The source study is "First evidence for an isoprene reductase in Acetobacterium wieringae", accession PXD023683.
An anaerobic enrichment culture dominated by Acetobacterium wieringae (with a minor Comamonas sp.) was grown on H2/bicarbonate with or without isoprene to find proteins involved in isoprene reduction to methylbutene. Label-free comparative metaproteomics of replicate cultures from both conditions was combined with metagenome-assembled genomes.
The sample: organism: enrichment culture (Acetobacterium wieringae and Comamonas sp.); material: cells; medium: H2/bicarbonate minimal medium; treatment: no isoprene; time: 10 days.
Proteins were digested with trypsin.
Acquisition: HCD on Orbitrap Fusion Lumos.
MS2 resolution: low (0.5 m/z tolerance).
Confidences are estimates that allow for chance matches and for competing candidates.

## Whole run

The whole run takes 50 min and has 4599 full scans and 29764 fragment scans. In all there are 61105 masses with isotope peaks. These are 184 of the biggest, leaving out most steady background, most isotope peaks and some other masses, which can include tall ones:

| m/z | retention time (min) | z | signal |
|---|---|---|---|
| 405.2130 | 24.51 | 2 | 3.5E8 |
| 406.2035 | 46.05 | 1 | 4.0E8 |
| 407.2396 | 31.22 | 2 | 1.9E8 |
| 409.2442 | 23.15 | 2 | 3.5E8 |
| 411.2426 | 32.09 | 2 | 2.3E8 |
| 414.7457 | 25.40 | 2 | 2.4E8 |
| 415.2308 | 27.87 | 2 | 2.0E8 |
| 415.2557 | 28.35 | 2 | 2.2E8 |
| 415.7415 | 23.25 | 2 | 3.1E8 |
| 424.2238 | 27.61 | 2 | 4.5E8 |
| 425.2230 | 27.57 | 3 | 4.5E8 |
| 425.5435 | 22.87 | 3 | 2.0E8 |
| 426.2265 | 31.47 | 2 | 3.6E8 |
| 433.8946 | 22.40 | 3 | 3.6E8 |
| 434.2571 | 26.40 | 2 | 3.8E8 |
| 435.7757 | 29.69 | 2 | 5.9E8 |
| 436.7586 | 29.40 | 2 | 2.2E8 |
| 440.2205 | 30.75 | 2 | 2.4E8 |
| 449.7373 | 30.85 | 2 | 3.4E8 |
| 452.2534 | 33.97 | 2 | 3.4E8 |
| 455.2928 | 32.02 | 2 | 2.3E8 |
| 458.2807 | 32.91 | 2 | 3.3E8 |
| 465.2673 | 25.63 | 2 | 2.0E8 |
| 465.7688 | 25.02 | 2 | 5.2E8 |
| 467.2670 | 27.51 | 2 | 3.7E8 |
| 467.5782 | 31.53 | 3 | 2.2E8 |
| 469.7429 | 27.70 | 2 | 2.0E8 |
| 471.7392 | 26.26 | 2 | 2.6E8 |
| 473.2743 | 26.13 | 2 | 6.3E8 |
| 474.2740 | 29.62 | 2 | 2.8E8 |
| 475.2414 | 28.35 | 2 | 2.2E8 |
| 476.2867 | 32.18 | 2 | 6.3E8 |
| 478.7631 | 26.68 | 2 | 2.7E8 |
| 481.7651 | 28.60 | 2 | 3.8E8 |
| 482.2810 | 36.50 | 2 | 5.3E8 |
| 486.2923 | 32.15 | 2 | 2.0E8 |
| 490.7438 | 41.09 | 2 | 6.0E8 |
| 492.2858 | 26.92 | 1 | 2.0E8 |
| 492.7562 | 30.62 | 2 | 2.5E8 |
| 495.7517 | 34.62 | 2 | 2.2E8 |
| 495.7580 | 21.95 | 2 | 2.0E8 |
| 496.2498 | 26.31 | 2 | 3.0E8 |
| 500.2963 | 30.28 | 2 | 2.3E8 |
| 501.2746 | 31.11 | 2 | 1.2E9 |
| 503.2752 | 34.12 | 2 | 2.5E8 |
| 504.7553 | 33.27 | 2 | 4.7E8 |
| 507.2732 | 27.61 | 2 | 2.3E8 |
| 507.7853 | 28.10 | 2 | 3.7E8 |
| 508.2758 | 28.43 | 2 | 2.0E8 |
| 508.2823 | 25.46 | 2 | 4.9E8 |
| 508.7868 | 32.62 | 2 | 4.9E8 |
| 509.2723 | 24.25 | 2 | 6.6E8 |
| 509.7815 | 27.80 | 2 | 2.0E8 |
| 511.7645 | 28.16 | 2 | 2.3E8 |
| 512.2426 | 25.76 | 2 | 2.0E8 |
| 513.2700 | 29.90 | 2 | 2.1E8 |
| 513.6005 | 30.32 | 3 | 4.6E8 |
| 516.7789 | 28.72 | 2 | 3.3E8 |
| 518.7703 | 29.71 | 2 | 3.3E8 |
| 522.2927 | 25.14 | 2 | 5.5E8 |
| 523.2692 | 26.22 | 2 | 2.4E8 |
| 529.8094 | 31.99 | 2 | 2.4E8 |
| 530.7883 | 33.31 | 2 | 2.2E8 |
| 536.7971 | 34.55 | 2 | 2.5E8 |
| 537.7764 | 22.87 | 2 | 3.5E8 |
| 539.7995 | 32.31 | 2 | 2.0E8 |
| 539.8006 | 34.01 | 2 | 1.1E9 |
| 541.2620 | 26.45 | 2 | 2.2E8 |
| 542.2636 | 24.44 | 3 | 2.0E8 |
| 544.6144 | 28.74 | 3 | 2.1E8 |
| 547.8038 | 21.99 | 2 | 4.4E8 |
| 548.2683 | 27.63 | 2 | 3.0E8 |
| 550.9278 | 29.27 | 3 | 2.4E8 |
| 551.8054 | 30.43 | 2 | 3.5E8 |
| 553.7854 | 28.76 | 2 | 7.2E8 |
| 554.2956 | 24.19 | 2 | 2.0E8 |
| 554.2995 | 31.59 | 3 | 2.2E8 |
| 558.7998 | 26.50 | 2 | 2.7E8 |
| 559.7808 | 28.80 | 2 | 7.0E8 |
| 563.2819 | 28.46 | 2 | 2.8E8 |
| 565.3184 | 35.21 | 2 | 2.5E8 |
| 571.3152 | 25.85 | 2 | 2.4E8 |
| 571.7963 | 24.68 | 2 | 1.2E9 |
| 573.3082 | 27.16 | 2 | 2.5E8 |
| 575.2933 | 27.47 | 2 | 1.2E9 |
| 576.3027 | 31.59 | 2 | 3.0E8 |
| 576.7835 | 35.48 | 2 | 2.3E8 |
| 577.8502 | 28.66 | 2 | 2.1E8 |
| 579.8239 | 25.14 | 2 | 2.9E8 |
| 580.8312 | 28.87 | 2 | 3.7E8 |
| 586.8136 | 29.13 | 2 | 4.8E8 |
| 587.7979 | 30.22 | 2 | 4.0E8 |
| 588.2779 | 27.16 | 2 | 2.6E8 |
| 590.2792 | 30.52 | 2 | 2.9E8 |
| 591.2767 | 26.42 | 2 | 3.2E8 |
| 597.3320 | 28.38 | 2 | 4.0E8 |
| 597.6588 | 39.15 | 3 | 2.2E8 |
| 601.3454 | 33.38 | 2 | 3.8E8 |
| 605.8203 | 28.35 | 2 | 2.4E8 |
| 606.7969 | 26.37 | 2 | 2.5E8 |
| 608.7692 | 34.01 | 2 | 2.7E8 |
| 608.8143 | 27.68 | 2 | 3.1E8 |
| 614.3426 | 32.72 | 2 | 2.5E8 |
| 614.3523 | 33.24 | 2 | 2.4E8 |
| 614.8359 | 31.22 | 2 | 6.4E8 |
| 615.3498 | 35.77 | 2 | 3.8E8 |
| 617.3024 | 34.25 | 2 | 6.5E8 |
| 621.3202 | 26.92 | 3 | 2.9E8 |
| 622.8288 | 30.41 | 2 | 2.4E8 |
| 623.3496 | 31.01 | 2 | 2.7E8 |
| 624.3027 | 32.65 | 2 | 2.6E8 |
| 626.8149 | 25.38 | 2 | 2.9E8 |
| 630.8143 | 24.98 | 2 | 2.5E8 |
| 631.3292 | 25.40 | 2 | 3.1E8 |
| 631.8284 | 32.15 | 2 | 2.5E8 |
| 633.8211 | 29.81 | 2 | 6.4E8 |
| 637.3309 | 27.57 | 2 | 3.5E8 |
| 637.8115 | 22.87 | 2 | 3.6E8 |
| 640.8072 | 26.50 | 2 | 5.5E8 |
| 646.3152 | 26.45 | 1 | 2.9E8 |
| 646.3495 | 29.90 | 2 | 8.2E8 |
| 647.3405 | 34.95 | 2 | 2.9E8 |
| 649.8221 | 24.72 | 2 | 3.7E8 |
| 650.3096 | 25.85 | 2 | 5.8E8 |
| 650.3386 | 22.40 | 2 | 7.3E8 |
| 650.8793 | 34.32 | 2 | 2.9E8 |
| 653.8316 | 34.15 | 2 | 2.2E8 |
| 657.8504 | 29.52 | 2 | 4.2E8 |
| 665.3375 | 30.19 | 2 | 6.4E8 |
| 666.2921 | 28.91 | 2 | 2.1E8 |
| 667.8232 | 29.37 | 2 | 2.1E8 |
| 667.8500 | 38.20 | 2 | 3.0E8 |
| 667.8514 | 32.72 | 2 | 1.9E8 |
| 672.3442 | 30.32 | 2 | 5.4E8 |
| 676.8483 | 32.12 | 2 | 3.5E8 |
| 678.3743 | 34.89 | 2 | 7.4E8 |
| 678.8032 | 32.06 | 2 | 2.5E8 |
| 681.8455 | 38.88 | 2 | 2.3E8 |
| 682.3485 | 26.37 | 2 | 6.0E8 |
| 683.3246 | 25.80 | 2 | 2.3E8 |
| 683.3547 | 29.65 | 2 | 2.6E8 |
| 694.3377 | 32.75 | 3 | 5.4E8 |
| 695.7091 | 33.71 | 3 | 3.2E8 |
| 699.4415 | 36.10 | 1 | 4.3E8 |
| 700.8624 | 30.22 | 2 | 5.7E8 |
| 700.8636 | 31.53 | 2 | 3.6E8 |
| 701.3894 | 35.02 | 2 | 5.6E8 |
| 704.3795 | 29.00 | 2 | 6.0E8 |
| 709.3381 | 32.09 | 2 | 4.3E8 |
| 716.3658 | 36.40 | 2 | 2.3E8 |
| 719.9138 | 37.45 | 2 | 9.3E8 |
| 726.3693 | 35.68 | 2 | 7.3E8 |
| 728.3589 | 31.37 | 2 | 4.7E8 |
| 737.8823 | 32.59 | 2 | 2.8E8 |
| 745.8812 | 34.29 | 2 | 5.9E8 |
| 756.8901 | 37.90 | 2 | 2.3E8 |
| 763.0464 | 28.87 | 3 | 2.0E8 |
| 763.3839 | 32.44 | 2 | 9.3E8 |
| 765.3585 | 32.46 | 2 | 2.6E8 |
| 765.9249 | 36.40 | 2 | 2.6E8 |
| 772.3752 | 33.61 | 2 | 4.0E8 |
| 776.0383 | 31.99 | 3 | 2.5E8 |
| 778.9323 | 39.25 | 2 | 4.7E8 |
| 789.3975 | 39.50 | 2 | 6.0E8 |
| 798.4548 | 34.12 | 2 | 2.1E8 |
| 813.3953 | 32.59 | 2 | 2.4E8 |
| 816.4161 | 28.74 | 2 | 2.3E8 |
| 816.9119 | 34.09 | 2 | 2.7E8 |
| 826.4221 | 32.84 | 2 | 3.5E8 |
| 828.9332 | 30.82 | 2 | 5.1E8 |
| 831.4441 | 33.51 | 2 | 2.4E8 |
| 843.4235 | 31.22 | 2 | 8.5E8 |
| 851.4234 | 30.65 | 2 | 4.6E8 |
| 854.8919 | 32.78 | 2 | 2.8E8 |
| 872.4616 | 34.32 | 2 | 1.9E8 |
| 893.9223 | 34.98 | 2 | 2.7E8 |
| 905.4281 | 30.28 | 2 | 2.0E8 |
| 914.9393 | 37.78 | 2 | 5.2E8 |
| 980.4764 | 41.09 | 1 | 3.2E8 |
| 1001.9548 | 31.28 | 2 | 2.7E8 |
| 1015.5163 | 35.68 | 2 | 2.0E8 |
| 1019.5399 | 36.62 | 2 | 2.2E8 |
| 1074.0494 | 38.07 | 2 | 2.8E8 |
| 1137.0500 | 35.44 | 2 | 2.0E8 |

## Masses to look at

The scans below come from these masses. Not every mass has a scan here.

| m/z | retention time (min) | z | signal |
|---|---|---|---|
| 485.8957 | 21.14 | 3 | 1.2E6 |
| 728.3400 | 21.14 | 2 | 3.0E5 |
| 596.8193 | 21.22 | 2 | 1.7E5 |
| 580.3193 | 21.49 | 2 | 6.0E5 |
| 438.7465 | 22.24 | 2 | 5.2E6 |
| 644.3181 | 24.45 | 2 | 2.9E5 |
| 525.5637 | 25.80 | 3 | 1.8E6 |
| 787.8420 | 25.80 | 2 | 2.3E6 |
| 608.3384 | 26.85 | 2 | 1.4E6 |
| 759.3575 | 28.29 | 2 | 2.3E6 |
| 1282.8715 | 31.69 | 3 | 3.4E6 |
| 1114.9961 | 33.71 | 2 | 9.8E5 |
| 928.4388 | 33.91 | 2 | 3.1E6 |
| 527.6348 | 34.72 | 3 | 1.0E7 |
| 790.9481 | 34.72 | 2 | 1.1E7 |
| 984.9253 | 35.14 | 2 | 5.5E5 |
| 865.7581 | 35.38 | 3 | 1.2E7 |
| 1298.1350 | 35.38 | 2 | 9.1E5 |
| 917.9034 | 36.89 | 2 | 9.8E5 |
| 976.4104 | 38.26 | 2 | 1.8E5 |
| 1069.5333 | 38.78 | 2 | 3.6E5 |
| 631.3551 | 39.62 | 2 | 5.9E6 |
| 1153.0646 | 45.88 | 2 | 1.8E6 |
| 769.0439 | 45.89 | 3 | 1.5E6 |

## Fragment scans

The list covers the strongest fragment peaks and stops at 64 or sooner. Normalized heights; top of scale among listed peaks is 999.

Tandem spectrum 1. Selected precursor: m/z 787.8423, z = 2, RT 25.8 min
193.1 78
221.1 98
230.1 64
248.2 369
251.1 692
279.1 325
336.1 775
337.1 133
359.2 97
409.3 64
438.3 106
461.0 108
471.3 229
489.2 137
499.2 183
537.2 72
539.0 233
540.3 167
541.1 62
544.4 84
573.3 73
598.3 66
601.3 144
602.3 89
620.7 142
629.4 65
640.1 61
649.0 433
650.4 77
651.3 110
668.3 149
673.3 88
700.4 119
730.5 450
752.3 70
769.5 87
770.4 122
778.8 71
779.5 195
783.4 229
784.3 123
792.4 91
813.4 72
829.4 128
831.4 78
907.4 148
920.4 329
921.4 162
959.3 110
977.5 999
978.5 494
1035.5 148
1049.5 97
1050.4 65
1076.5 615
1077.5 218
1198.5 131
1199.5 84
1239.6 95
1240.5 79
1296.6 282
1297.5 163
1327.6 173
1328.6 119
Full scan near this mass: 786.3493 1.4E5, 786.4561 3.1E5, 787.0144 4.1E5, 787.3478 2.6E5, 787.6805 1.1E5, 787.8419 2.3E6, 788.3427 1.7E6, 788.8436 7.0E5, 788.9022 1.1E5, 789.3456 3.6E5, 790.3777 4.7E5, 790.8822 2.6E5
Call: DYGYVGHDQYETK
Certainty: very strong, 99%
Fragment ions:
230.1: y2-H2O
248.2: y2
251.1: a2
279.1: b2
336.1: b3
359.2: y3-H2O
461.0: y7++
471.3: a4
489.2: y8++
499.2: b4
539.0: y9++
540.3: y4
541.1: y4 isotope
598.3: b5
649.0: y11++
650.4: y5-H2O
651.3: y5-NH3
668.3: y5
730.5: y12++
778.8: parent-H2O++
783.4: y6
784.3: y6 isotope
792.4: b7
907.4: b8
920.4: y7
921.4: y7 isotope
977.5: y8
978.5: y8 isotope
1035.5: b9
1076.5: y9
1077.5: y9 isotope
1198.5: b10
1199.5: b10 isotope
1239.6: y10
1240.5: y10 isotope
1296.6: y11
1297.5: y11 isotope
1327.6: b11
1328.6: b11 isotope

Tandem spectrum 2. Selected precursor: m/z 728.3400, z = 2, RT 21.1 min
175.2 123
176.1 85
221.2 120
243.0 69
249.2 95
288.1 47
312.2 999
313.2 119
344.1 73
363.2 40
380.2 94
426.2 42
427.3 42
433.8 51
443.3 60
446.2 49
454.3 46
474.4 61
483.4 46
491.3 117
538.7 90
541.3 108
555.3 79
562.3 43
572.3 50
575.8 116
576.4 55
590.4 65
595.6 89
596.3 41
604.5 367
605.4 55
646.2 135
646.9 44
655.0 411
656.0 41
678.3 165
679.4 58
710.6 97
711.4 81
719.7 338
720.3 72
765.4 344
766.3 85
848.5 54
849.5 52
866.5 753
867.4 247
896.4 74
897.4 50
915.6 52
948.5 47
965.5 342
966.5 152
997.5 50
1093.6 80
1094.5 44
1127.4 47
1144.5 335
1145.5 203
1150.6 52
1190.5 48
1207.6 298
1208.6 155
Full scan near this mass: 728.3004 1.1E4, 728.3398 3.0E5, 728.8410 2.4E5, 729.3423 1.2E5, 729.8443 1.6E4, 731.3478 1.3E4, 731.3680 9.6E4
Call: FTGGQVTSHNDHR
Certainty: very strong, 99%
Fragment ions:
175.2: y1
221.2: a2
249.2: b2
288.1: b3-H2O
312.2: y2
363.2: b4
427.3: y3
433.8: y7++
483.4: y8++
491.3: b5
541.3: y4
572.3: b6-H2O
575.8: y10++
590.4: b6
595.6: y11-H2O++
604.5: y11++
655.0: y12++
678.3: y5
679.4: y5 isotope
719.7: parent-H2O++
765.4: y6
766.3: y6 isotope
848.5: y7-H2O
866.5: y7
867.4: y7 isotope
915.6: b9
948.5: y8-NH3
965.5: y8
966.5: y8 isotope
1093.6: y9
1094.5: y9 isotope
1144.5: b11
1145.5: b11 isotope
1150.6: y10
1207.6: y11
1208.6: y11 isotope

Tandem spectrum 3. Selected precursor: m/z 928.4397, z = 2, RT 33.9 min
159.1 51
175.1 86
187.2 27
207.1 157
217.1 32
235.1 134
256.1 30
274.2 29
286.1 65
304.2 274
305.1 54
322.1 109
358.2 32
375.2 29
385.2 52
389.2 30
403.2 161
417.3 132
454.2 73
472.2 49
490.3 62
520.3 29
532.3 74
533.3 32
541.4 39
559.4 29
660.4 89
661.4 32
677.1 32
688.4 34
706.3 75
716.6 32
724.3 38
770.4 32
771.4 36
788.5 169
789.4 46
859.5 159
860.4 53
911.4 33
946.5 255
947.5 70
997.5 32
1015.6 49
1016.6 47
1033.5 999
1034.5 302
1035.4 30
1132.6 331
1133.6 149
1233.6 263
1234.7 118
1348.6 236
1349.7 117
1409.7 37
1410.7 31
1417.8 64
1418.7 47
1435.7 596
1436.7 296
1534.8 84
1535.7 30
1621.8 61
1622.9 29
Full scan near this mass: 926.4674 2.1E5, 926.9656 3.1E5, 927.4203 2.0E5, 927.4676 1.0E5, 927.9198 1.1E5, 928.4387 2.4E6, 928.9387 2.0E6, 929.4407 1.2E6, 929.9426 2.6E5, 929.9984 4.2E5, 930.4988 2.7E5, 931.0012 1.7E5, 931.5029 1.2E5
Call: SFSVSDTVSSAQQDLER
Certainty: very strong, 99%
Fragment ions:
175.1: y1
207.1: a2
217.1: b2-H2O
235.1: b2
286.1: y2-H2O
304.2: y2 or b3-H2O
322.1: b3
403.2: b4-H2O
417.3: y3
490.3: b5-H2O
532.3: y4
533.3: y4 isotope
660.4: y5
661.4: y5 isotope
706.3: b7-H2O
724.3: b7
770.4: y6-H2O
771.4: y6-NH3
788.5: y6
789.4: y6 isotope
859.5: y7
860.4: y7 isotope
946.5: y8
947.5: y8 isotope
997.5: b10
1015.6: y9-H2O
1033.5: y9
1034.5: y9 isotope
1132.6: y10
1133.6: y10 isotope
1233.6: y11
1234.7: y11 isotope
1348.6: y12
1349.7: y12 isotope
1417.8: y13-H2O
1435.7: y13
1436.7: y13 isotope
1534.8: y14
1621.8: y15
1622.9: y15 isotope

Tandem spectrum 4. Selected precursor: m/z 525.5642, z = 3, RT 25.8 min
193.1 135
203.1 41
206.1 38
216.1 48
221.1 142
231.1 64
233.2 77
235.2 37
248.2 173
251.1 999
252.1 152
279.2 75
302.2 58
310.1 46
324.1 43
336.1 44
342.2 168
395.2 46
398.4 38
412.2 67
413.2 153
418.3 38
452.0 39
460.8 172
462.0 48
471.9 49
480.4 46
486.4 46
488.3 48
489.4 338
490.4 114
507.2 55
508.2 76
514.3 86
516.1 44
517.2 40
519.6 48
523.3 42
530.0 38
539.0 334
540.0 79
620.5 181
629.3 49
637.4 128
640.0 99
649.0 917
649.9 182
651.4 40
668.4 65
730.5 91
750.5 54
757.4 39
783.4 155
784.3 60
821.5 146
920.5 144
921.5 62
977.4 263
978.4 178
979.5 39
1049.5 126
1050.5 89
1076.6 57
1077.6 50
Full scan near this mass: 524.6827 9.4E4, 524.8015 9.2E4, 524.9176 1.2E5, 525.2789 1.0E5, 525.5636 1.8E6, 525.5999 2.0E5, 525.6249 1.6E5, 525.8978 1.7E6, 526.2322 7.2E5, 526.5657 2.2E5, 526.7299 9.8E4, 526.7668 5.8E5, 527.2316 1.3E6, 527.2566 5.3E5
Same neutral mass as scan 1, in a different charge state and at about the same time. The peaks in common include that scan's y7, y7++, y8, y8++, y9, y9++, y11++ and y12++.
Call: DYGYVGHDQYETK
Certainty: very strong, 99%
Fragment ions:
231.1: y2-NH3
248.2: y2
251.1: a2
279.2: b2
336.1: b3
460.8: y7++
489.4: y8++
523.3: y4-NH3
539.0: y9++
620.5: y10++
637.4: b6-H2O
640.0: y11-H2O++
649.0: y11++
668.4: y5
730.5: y12++
783.4: y6
784.3: y6 isotope
920.5: y7
921.5: y7 isotope
977.4: y8
978.4: y8 isotope
1076.6: y9

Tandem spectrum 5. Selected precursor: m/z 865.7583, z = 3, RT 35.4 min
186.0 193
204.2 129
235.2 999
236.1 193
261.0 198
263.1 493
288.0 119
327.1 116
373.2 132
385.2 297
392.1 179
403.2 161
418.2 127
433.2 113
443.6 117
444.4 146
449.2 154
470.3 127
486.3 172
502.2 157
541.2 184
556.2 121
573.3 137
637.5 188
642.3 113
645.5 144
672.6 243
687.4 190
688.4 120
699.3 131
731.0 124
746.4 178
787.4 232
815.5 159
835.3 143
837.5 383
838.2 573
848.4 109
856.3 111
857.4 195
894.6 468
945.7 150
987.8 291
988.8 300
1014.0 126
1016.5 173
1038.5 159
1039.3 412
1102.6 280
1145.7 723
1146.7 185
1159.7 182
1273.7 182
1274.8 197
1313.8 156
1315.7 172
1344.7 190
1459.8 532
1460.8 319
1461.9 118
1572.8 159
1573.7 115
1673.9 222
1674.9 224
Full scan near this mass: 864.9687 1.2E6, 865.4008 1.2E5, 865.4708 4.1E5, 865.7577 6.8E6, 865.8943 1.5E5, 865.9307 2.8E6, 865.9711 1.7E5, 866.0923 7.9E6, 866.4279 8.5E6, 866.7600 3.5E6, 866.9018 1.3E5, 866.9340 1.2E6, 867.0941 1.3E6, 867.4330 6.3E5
Call: DFEGATGMITIDANGDATKNEAIIK
Certainty: very strong, 99%
Fragment ions:
235.2: a2
263.1: b2
373.2: y3
392.1: b3
444.4: y4
449.2: b4
502.2: b5-H2O
573.3: y5
637.5: y12++
687.4: y6
787.4: y15++
815.5: y7
837.5: y16++
1038.5: y20++
1102.6: y10
1159.7: y11
1273.7: y12
1344.7: y13
1459.8: y14
1460.8: y14 isotope
1572.8: y15
1573.7: y15 isotope
1673.9: y16
1674.9: y16 isotope

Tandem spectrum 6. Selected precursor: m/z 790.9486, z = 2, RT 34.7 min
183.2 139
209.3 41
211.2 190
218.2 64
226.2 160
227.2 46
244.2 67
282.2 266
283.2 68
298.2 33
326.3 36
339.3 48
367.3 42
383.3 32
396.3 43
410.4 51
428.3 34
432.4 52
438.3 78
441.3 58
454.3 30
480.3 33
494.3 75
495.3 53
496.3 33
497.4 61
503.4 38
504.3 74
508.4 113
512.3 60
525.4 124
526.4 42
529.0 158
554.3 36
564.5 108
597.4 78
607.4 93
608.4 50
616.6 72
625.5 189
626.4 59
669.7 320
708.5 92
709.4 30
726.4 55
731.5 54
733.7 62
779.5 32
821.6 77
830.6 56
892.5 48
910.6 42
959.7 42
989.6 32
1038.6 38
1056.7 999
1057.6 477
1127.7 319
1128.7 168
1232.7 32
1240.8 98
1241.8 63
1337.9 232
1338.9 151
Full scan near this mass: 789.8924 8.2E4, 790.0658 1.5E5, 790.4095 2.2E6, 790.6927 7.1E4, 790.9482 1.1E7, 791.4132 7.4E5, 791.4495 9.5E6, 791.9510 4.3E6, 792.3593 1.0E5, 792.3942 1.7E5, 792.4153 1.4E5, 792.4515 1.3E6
Call: DKPLAPEVDLATIAK
Certainty: very strong, 99%
Fragment ions:
218.2: y2
226.2: b2-H2O
244.2: b2
432.4: y4
454.3: b4
497.4: a5
503.4: y5
508.4: b5-NH3
525.4: b5
526.4: b5 isotope
529.0: y10++
564.5: y11++
616.6: y6
669.7: y13++
731.5: y7
830.6: y8
959.7: y9
1038.6: y10-H2O
1056.7: y10
1057.6: y10 isotope
1127.7: y11
1128.7: y11 isotope
1232.7: b12-H2O
1240.8: y12
1241.8: y12 isotope
1337.9: y13
1338.9: y13 isotope

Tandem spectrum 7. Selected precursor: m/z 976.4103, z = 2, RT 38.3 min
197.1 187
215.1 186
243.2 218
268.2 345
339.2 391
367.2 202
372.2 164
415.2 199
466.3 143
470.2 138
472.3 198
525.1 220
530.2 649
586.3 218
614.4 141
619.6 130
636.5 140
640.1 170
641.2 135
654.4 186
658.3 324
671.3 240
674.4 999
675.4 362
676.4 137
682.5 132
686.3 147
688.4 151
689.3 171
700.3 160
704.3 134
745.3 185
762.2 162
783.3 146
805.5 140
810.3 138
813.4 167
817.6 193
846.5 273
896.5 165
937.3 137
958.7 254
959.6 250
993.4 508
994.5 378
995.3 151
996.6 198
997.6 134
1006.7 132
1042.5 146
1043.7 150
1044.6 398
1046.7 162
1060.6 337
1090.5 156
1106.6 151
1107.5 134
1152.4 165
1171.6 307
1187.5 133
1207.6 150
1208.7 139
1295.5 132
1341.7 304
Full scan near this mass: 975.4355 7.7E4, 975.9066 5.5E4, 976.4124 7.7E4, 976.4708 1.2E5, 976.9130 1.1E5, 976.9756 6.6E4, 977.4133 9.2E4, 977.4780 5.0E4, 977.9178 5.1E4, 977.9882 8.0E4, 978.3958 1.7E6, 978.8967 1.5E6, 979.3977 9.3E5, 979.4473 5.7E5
Call: (pyro)-QGDMDQSTIFGDPAEMAR
Certainty: strong, 90%
Fragment ions:
415.2: b4
530.2: b5
658.3: b6
674.4: y6
675.4: y6 isotope
745.3: b7
846.5: y8 or b8
993.4: y9
994.5: y9 isotope
1106.6: y10
1107.5: y10 isotope
1207.6: y11
1208.7: y11 isotope

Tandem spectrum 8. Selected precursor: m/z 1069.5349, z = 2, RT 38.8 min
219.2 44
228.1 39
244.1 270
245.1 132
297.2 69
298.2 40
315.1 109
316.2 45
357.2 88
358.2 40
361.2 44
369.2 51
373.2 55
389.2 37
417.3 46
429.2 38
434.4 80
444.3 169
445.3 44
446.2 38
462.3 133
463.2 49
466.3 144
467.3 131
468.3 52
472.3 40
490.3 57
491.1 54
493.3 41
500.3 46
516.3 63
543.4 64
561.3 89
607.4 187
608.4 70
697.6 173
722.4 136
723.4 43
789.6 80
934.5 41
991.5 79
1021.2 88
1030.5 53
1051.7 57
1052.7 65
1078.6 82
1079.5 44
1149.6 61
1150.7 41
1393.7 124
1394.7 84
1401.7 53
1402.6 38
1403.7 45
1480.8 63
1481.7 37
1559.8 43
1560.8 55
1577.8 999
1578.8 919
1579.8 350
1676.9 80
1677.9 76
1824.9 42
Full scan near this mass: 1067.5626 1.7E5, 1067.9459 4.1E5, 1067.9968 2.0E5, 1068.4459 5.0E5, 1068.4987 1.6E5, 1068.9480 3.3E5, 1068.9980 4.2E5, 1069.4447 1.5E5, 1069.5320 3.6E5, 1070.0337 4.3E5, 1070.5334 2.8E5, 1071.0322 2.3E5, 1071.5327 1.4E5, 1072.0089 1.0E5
Call: TAAAFVPSPFASGPDDGVLYR
Certainty: very strong, 99%
Fragment ions:
244.1: b3
297.2: b4-H2O
315.1: b4
444.3: b5-H2O
462.3: b5
463.2: b5 isotope
543.4: b6-H2O
561.3: b6
607.4: y5
608.4: y5 isotope
697.6: y13++
722.4: y6
723.4: y6 isotope
789.6: y15++
934.5: y8
991.5: y9
1078.6: y10
1079.5: y10 isotope
1149.6: y11
1150.7: y11 isotope
1393.7: y13
1394.7: y13 isotope
1480.8: y14
1481.7: y14 isotope
1559.8: y15-H2O
1577.8: y15
1578.8: y15 isotope
1676.9: y16
1677.9: y16 isotope

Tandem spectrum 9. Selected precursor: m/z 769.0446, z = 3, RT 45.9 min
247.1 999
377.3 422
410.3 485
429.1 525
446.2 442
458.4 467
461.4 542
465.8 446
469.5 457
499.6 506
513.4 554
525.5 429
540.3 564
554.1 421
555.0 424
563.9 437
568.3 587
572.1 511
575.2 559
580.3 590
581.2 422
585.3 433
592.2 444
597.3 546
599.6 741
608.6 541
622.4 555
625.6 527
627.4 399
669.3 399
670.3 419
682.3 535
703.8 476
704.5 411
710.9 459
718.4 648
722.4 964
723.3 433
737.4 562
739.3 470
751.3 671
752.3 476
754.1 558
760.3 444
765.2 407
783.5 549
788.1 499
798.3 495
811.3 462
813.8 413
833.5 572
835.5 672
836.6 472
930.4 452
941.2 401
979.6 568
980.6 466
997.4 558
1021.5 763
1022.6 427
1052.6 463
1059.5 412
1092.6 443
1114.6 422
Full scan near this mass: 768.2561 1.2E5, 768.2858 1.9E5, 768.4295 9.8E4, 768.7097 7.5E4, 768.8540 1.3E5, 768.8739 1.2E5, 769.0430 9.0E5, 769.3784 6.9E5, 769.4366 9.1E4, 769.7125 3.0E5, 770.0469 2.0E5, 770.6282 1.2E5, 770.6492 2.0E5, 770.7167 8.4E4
Call: VENTQDQLGEVADALFEIADK
Certainty: strong, 90%
Fragment ions:
446.2: y4
575.2: y5
722.4: y6
723.3: y6 isotope
835.5: y7
930.4: b17++
1021.5: y9
1092.6: y10
1114.6: b10

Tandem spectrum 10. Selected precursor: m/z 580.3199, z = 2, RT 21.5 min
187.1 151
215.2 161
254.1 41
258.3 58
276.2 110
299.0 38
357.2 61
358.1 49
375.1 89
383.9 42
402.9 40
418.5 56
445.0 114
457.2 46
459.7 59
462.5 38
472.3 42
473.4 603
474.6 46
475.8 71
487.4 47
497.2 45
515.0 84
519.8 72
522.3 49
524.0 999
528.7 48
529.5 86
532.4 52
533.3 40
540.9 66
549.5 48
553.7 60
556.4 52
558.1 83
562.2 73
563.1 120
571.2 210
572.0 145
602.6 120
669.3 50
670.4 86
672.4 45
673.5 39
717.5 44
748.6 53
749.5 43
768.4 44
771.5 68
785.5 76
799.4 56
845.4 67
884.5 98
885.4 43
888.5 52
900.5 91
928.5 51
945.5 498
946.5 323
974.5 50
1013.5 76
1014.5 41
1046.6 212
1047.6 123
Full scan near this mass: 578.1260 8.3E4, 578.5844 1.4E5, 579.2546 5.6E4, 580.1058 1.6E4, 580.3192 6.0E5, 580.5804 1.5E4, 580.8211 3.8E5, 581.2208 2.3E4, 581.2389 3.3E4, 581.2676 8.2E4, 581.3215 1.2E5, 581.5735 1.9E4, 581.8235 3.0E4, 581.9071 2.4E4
Call: LTGGNDKVVEK
Certainty: very strong, 99%
Fragment ions:
187.1: a2
215.2: b2
254.1: b3-H2O
276.2: y2
357.2: y3-H2O
375.1: y3
445.0: y8++
457.2: y4-NH3
473.4: y9++
515.0: y10-H2O++
524.0: y10++
558.1: b6
571.2: parent-H2O++
602.6: y5
669.3: b7-NH3
717.5: y6
768.4: b8-NH3
785.5: b8
884.5: b9
885.4: b9 isotope
888.5: y8
928.5: y9-NH3
945.5: y9
946.5: y9 isotope
1013.5: b10
1014.5: b10 isotope
1046.6: y10
1047.6: y10 isotope

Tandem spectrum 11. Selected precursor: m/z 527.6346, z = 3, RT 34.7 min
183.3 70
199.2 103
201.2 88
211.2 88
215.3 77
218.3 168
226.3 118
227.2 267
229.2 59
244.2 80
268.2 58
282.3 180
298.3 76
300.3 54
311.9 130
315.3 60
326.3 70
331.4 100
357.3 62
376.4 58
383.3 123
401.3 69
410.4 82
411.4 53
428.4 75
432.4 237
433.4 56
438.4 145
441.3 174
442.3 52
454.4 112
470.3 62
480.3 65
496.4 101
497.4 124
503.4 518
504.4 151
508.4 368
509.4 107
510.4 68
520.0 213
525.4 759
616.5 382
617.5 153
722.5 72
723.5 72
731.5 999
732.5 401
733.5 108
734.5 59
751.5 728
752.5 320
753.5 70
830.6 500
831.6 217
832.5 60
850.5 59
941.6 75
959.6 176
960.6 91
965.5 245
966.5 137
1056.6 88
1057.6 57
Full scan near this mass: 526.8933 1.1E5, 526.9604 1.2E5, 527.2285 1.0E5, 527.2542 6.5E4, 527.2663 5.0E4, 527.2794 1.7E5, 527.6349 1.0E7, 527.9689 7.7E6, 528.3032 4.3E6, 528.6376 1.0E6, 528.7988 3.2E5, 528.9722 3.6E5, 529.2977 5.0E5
The same neutral mass as scan 6, in a different charge state and at about the same time. Recurring here: that scan's y2, y4, y5, y6, y7, y8, y9 and y10.
Call: DKPLAPEVDLATIAK
Certainty: very strong, 99%
Fragment ions:
201.2: y2-NH3
218.3: y2
226.3: b2-H2O
227.2: b2-NH3
244.2: b2
311.9: b6++
331.4: y3
357.3: y7-H2O++
376.4: b7++
432.4: y4
433.4: y4 isotope
454.4: b4
480.3: y9++
497.4: a5
503.4: y5
504.4: y5 isotope
508.4: b5-NH3
509.4: b5-NH3 isotope
520.0: y10-H2O++
525.4: b5
616.5: y6
617.5: y6 isotope
731.5: y7
732.5: y7 isotope
751.5: b7
752.5: b7 isotope
830.6: y8
831.6: y8 isotope
850.5: b8
941.6: y9-H2O
959.6: y9
960.6: y9 isotope
965.5: b9
966.5: b9 isotope
1056.6: y10
1057.6: y10 isotope

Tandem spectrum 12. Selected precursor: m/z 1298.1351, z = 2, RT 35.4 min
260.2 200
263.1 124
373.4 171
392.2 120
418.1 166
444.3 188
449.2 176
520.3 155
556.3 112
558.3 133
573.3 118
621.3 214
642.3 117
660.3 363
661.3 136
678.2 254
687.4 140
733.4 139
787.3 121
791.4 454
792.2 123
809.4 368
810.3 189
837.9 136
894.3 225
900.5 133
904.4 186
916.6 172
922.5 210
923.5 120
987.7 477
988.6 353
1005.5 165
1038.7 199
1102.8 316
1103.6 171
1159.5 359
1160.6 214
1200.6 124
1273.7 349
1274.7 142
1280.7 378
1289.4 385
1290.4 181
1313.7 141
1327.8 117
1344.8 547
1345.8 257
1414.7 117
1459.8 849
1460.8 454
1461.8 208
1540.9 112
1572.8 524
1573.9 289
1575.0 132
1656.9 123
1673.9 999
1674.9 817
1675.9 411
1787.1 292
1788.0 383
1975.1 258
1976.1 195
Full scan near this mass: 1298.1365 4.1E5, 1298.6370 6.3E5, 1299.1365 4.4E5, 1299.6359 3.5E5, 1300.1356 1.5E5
The same neutral mass as scan 5, in a different charge state and at about the same time. The peaks in common include that scan's y5, y6, y12, y13, y14, y15, y16 and y20++.
Call: DFEGATGMITIDANGDATKNEAIIK
Certainty: very strong, 99%
Fragment ions:
260.2: y2
263.1: b2
373.4: y3
392.2: b3
444.3: y4
449.2: b4
520.3: b5
556.3: y5-NH3
573.3: y5
621.3: b6
660.3: b7-H2O
661.3: b7-H2O isotope
678.2: b7
687.4: y6
791.4: b8-H2O
792.2: b8-H2O isotope
809.4: b8
810.3: b8 isotope
894.3: y17++ or a9
904.4: b9-H2O
916.6: y8
922.5: b9
923.5: b9 isotope
987.7: y9
988.6: y9 isotope
1005.5: b10-H2O
1038.7: y20++
1102.8: y22++ or y10
1273.7: y12
1274.7: y12 isotope
1289.4: parent-H2O++
1327.8: y13-NH3
1344.8: y13
1345.8: y13 isotope
1459.8: y14
1460.8: y14 isotope
1572.8: y15
1573.9: y15 isotope
1656.9: y16-NH3
1673.9: y16
1674.9: y16 isotope
1787.1: y17
1788.0: y17 isotope
1975.1: y19
1976.1: y19 isotope

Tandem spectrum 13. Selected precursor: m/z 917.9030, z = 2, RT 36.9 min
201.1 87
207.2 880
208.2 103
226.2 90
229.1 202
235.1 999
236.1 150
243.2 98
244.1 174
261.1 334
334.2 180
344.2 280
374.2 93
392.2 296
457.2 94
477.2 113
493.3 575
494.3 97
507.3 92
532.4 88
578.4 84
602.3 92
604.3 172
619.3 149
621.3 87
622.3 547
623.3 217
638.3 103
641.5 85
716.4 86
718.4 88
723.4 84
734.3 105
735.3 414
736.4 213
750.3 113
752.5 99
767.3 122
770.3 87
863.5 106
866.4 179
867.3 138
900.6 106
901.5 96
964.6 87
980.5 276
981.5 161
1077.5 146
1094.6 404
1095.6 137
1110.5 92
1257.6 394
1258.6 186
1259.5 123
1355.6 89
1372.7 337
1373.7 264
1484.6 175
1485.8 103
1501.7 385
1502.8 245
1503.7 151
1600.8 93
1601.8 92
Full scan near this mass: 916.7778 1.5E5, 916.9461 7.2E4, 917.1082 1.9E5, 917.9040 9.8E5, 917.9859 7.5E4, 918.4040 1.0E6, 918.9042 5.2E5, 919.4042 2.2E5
Call: SFVEDYNNMIETMNK
Certainty: very strong, 99%
Fragment ions:
207.2: a2
235.1: b2
243.2: y2-H2O
244.1: y2-NH3
261.1: y2
334.2: b3
374.2: y3-H2O
392.2: y3
493.3: y4
494.3: y4 isotope
604.3: y5-H2O
622.3: y5
623.3: y5 isotope
718.4: y6-NH3
723.4: b6-H2O
735.3: y6
736.4: y6 isotope
866.4: y7
980.5: y8
981.5: y8 isotope
1077.5: y9-NH3
1094.6: y9
1095.6: y9 isotope
1257.6: y10
1258.6: y10 isotope
1355.6: y11-NH3
1372.7: y11
1373.7: y11 isotope
1484.6: y12-NH3
1501.7: y12
1502.8: y12 isotope
1600.8: y13
1601.8: y13 isotope

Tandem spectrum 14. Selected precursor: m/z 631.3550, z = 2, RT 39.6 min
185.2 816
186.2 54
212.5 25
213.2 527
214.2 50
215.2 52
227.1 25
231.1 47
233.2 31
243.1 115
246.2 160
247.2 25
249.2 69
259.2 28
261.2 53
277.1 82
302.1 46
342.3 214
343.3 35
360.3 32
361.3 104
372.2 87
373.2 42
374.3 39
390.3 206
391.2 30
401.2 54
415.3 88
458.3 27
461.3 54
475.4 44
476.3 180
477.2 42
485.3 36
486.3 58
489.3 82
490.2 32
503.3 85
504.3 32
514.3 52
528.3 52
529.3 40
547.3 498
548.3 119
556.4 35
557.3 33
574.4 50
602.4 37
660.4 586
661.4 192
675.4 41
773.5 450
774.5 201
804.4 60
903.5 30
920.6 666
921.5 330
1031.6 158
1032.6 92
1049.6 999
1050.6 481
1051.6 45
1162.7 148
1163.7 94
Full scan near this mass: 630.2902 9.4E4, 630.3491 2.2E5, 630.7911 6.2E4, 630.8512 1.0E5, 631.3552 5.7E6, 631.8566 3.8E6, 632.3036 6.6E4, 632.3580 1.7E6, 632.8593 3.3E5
Call: VLEFLLADDVK
Certainty: very strong, 99%
Fragment ions:
185.2: a2
213.2: b2
246.2: y2
342.3: b3
361.3: y3
458.3: y4-H2O
461.3: a4
476.3: y4
477.2: y4 isotope
489.3: b4
490.2: b4 isotope
547.3: y5
548.3: y5 isotope
574.4: a5
602.4: b5
660.4: y6
661.4: y6 isotope
773.5: y7
774.5: y7 isotope
903.5: y8-NH3
920.6: y8
921.5: y8 isotope
1031.6: y9-H2O
1049.6: y9
1050.6: y9 isotope
1162.7: y10
1163.7: y10 isotope

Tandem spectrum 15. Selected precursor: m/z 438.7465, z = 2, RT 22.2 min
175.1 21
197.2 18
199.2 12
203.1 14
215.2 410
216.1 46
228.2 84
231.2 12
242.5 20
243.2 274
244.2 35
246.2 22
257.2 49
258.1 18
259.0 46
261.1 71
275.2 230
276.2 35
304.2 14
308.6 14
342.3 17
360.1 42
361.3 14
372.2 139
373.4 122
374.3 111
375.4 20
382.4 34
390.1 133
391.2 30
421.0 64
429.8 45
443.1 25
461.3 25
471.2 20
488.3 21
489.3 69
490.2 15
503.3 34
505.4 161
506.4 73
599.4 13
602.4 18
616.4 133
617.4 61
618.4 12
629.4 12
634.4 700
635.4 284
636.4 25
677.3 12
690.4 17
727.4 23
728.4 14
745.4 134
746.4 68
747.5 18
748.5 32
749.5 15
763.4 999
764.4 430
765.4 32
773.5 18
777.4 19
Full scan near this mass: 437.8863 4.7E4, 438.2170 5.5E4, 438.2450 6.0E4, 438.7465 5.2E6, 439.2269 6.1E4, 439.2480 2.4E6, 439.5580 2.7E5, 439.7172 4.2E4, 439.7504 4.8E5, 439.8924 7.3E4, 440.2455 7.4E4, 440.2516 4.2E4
Call: IEEMVKK
Certainty: strong, 85%
Next best: something else - very weak, 15%
Fragment ions:
215.2: a2
243.2: b2
257.2: y2-H2O
275.2: y2
372.2: b3
374.3: y3
375.4: y3 isotope
382.4: y6++
429.8: parent-H2O++
488.3: y4-NH3
503.3: b4
505.4: y4
506.4: y4 isotope
616.4: y5-H2O
634.4: y5
635.4: y5 isotope
745.4: y6-H2O
763.4: y6
764.4: y6 isotope

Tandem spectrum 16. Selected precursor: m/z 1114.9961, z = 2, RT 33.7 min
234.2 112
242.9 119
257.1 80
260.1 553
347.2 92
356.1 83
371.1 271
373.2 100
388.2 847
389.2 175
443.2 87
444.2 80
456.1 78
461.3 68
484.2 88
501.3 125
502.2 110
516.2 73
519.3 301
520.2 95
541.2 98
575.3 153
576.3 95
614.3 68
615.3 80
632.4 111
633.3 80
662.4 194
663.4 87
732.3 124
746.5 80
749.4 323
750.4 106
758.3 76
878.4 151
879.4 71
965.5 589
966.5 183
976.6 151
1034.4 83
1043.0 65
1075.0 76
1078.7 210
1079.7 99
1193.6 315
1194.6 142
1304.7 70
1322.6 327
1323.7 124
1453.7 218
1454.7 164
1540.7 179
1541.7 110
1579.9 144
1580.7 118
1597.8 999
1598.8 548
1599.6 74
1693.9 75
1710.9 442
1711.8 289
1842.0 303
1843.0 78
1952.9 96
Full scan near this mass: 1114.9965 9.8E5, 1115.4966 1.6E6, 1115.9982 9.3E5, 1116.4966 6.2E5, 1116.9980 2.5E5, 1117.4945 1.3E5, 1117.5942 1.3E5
Call: MQQMLGSMEDISESSNNISK
Certainty: very strong, 99%
Fragment ions:
234.2: y2
260.1: b2
347.2: y3
371.1: b3-NH3
388.2: b3
389.2: b3 isotope
461.3: y4
501.3: b4-H2O
519.3: b4
520.2: b4 isotope
575.3: y5
614.3: b5-H2O
615.3: b5-NH3
632.4: b5
662.4: y6
663.4: y6 isotope
732.3: y7-NH3
749.4: y7
750.4: y7 isotope
758.3: b7-H2O
878.4: y8
965.5: y9
966.5: y9 isotope
976.6: y18-H2O++
1078.7: y10
1079.7: y10 isotope
1193.6: y11
1194.6: y11 isotope
1304.7: y12-H2O
1322.6: y12
1323.7: y12 isotope
1453.7: y13
1454.7: y13 isotope
1540.7: y14
1541.7: y14 isotope
1597.8: y15
1598.8: y15 isotope
1693.9: y16-NH3
1710.9: y16
1711.8: y16 isotope
1842.0: y17
1843.0: y17 isotope
1952.9: y18-NH3

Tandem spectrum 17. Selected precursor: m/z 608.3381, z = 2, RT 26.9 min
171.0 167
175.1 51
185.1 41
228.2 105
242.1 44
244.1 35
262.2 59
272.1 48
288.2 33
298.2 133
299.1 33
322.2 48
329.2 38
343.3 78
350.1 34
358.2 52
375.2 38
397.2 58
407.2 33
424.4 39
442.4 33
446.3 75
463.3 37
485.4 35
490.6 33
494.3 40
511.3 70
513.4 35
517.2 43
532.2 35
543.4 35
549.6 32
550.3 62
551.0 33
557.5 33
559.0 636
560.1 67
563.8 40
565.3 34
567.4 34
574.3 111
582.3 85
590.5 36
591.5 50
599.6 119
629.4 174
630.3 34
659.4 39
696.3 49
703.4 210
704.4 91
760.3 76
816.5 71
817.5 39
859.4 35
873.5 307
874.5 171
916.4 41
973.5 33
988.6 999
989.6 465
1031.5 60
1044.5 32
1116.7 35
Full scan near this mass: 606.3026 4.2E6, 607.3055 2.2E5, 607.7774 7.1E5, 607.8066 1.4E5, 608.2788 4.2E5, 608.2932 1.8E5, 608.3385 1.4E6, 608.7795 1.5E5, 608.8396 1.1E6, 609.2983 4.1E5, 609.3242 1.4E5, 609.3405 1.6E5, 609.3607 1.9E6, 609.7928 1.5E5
Call: VKN(deam)GLEQAISR
Certainty: very strong, 99%
Fragment ions:
175.1: y1
228.2: b2
244.1: y2-H2O
262.2: y2
343.3: b3
358.2: y3-NH3
375.2: y3
446.3: y4
513.4: b5
559.0: y10++
574.3: y5
599.6: parent-H2O++
703.4: y6
704.4: y6 isotope
816.5: y7
817.5: y7 isotope
873.5: y8
874.5: y8 isotope
988.6: y9
989.6: y9 isotope
1116.7: y10

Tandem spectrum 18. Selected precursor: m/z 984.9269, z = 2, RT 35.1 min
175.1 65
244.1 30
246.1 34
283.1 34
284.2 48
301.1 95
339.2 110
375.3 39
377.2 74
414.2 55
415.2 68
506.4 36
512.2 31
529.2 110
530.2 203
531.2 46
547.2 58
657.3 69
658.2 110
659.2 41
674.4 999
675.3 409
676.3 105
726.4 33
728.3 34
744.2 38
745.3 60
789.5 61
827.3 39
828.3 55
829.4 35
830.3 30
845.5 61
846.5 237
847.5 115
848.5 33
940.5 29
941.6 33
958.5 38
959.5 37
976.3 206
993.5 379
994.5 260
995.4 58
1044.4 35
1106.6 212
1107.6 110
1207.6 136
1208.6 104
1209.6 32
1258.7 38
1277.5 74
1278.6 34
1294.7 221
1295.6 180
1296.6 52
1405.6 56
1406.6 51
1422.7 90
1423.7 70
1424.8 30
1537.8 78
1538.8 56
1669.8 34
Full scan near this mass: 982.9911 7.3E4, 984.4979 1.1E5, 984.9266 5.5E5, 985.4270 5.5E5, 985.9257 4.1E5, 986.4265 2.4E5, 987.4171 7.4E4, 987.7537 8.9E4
Against scan 7, the neutral mass is about 17.03 Da heavier. The peaks in common include scan 7's y6, y9, y10 and y11. Shifted by that mass: that scan's b5 to 547.2.
Call: QGDMDQSTIFGDPAEMAR
Certainty: very strong, 99%
Fragment ions:
175.1: y1
246.1: y2
283.1: b3-H2O
284.2: b3-NH3
301.1: b3
377.2: y3
414.2: b4-H2O
415.2: b4-NH3
506.4: y4
529.2: b5-H2O
530.2: b5-NH3
531.2: b5-NH3 isotope
547.2: b5
658.2: b6-NH3
659.2: b6-NH3 isotope
674.4: y6
744.2: b7-H2O
745.3: b7-NH3
789.5: y7
845.5: b8-H2O
846.5: y8
847.5: y8 isotope
958.5: b9-H2O
993.5: y9
994.5: y9 isotope
1106.6: y10
1107.6: y10 isotope
1207.6: y11
1208.6: y11 isotope
1277.5: b12-H2O
1294.7: y12
1422.7: y13
1423.7: y13 isotope
1537.8: y14
1538.8: y14 isotope

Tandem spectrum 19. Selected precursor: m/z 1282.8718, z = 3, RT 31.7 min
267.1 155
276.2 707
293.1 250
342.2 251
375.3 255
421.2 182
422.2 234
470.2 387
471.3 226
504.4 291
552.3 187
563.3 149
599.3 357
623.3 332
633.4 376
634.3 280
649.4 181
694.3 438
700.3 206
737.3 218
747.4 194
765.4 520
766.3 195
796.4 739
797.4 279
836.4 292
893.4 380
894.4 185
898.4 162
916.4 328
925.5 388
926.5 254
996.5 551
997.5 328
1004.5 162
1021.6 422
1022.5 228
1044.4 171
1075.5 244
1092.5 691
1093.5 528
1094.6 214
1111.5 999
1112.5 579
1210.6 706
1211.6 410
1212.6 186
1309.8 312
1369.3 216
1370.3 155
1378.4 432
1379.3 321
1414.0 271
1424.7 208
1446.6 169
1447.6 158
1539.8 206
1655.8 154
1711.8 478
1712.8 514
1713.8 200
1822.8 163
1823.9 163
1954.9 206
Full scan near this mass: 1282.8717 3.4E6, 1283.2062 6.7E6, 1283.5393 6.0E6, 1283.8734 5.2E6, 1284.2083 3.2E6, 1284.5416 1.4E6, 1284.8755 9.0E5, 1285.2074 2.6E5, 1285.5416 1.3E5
Call: MYEQAAAQQAPDEQETTDQGDDDVVDAEYEEVKE
Certainty: very strong, 99%
Fragment ions:
267.1: a2
276.2: y2
375.3: y3
504.4: y4
552.3: b4
623.3: b5
633.4: y5
694.3: b6
737.3: a7
747.4: b7-H2O
765.4: b7
766.3: b7 isotope
796.4: y6
797.4: y6 isotope
893.4: b8
894.4: b8 isotope
925.5: y7
926.5: y7 isotope
996.5: y8
997.5: y8 isotope
1004.5: b18++ or b9-NH3
1021.6: b9
1022.5: b9 isotope
1075.5: b10-NH3
1092.5: b10
1093.5: b10 isotope
1111.5: y9
1112.5: y9 isotope
1210.6: y10
1211.6: y10 isotope
1309.8: y11
1378.4: y24++
1414.0: y25++
1424.7: y12
1539.8: y13
1711.8: y15
1712.8: y15 isotope
1822.8: y16-NH3
1823.9: y16-NH3 isotope
1954.9: y17

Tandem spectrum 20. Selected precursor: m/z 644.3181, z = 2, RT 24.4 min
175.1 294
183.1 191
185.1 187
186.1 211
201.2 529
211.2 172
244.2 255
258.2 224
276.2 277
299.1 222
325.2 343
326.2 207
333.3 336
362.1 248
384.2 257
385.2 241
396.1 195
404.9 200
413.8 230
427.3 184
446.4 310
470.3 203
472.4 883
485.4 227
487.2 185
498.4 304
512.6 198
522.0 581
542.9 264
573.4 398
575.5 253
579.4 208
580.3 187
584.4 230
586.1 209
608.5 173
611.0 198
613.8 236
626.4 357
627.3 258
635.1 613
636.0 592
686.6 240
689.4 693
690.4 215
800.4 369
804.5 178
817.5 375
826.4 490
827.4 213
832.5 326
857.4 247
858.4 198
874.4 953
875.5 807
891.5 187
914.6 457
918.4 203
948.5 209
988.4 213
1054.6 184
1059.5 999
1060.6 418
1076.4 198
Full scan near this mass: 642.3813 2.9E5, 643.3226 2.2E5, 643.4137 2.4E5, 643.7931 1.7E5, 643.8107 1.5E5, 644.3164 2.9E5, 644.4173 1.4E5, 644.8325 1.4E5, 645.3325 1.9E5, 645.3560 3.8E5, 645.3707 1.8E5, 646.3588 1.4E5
Call: EVGGAGQNELGTR
Certainty: very strong, 99%
Fragment ions:
175.1: y1
201.2: a2
211.2: b2-H2O
258.2: a3 or y2-H2O
276.2: y2
325.2: b4-H2O
333.3: y3
446.4: y4
575.5: y5
635.1: parent-H2O++
689.4: y6
690.4: y6 isotope
817.5: y7
874.4: y8
1059.5: y11
1060.6: y11 isotope

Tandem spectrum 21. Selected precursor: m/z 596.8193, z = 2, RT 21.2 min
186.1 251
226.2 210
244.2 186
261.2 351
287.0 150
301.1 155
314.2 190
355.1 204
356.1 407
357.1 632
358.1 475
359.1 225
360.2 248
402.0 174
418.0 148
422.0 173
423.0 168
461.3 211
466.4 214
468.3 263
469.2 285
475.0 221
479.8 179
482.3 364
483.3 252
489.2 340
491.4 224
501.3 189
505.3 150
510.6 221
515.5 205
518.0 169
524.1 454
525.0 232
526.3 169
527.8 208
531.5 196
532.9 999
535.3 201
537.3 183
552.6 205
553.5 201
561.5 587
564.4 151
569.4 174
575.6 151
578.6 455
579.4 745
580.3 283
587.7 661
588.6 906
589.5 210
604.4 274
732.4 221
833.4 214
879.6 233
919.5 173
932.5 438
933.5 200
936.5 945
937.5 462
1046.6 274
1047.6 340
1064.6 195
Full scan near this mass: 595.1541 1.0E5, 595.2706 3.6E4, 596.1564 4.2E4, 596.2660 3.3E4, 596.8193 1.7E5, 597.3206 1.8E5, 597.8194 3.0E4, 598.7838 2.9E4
Call: AGKGFKDEVNK
Certainty: very strong, 99%
Fragment ions:
244.2: y2-NH3
261.2: y2
314.2: b4
360.2: y3
461.3: b5
489.2: y4
532.9: y9++
561.5: y10++
587.7: parent-H2O++
604.4: y5
732.4: y6
833.4: b8
879.6: y7
919.5: y8-NH3
932.5: b9
933.5: b9 isotope
936.5: y8
937.5: y8 isotope
1046.6: b10
1064.6: y9

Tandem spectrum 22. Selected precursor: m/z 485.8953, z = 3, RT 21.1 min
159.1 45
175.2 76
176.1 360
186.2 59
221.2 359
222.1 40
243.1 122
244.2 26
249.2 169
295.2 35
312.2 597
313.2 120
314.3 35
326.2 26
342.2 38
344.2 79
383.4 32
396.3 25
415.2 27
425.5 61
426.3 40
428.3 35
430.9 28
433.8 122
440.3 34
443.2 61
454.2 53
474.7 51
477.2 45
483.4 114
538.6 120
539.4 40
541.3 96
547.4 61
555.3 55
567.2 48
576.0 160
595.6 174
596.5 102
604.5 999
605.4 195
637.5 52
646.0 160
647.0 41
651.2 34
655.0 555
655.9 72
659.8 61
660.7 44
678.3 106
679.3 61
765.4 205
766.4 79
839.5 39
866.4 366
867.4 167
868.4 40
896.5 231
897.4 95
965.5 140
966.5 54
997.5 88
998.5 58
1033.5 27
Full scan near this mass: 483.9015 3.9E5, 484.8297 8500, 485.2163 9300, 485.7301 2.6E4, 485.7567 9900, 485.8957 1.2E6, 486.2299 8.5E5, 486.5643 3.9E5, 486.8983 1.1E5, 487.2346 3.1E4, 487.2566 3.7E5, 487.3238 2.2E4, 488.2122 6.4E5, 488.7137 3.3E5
Same neutral mass as scan 2, in a different charge state and at about the same time. The peaks in common include scan 2's y6, y7, y7++, y8, y8++, y10++, y11++ and y12++.
Call: FTGGQVTSHNDHR
Certainty: very strong, 99%
Fragment ions:
175.2: y1
221.2: a2
249.2: b2
295.2: y2-NH3
312.2: y2
383.4: y6++
433.8: y7++
483.4: y8++
541.3: y4
547.4: y9++
576.0: y10++
604.5: y11++
646.0: y12-H2O++
655.0: y12++
678.3: y5
679.3: y5 isotope
765.4: y6
766.4: y6 isotope
866.4: y7
867.4: y7 isotope
965.5: y8
966.5: y8 isotope

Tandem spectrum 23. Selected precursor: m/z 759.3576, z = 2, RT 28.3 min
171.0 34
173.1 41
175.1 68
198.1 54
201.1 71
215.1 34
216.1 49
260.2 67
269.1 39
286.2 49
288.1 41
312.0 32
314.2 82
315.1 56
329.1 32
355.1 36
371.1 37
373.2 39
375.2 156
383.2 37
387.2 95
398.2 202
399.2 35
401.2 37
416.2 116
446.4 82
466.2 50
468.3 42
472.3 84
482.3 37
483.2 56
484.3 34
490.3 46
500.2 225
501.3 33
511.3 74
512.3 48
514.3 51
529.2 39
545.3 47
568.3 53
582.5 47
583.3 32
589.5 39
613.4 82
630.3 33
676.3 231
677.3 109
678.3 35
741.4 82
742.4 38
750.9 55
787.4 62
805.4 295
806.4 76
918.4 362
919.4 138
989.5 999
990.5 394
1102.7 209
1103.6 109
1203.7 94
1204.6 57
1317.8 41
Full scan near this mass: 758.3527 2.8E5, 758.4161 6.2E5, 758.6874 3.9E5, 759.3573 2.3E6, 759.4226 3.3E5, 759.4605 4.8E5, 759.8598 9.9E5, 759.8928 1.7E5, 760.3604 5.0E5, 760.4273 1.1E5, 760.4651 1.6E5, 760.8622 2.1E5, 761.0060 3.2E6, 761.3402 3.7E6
Call: AENTIALEGEDAER
Certainty: very strong, 99%
Fragment ions:
173.1: a2
175.1: y1
201.1: b2
286.2: y2-H2O
315.1: b3
375.2: y3
398.2: b4-H2O
416.2: b4
472.3: y4-H2O
490.3: y4
511.3: b5-H2O
529.2: b5
582.5: b6-H2O
676.3: y6
677.3: y6 isotope
787.4: y7-H2O
805.4: y7
806.4: y7 isotope
918.4: y8
919.4: y8 isotope
989.5: y9
990.5: y9 isotope
1102.7: y10
1103.6: y10 isotope
1203.7: y11
1204.6: y11 isotope

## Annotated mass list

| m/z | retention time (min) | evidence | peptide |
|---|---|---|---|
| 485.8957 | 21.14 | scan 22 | FTGGQVTSHNDHR |
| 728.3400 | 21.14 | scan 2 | FTGGQVTSHNDHR |
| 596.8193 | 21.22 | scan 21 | AGKGFKDEVNK |
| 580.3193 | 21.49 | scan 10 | LTGGNDKVVEK |
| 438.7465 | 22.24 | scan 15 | IEEMVKK |
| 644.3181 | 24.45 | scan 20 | EVGGAGQNELGTR |
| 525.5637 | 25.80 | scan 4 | DYGYVGHDQYETK |
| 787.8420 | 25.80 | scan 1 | DYGYVGHDQYETK |
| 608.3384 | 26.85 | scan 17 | VKN(deam)GLEQAISR |
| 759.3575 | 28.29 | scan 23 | AENTIALEGEDAER |
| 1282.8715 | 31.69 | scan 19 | MYEQAAAQQAPDEQETTDQGDDDVVDAEYEEVKE |
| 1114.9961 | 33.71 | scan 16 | MQQMLGSMEDISESSNNISK |
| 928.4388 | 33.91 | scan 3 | SFSVSDTVSSAQQDLER |
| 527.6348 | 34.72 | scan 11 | DKPLAPEVDLATIAK |
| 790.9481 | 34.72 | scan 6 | DKPLAPEVDLATIAK |
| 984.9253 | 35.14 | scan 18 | QGDMDQSTIFGDPAEMAR |
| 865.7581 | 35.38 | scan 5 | DFEGATGMITIDANGDATKNEAIIK |
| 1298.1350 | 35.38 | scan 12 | DFEGATGMITIDANGDATKNEAIIK |
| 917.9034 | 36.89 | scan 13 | SFVEDYNNMIETMNK |
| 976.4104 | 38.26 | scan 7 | (pyro)-QGDMDQSTIFGDPAEMAR |
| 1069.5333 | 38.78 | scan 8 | TAAAFVPSPFASGPDDGVLYR |
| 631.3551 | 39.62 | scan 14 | VLEFLLADDVK |
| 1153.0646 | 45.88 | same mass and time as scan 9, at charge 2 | VENTQDQLGEVADALFEIADK |
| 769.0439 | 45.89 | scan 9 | VENTQDQLGEVADALFEIADK |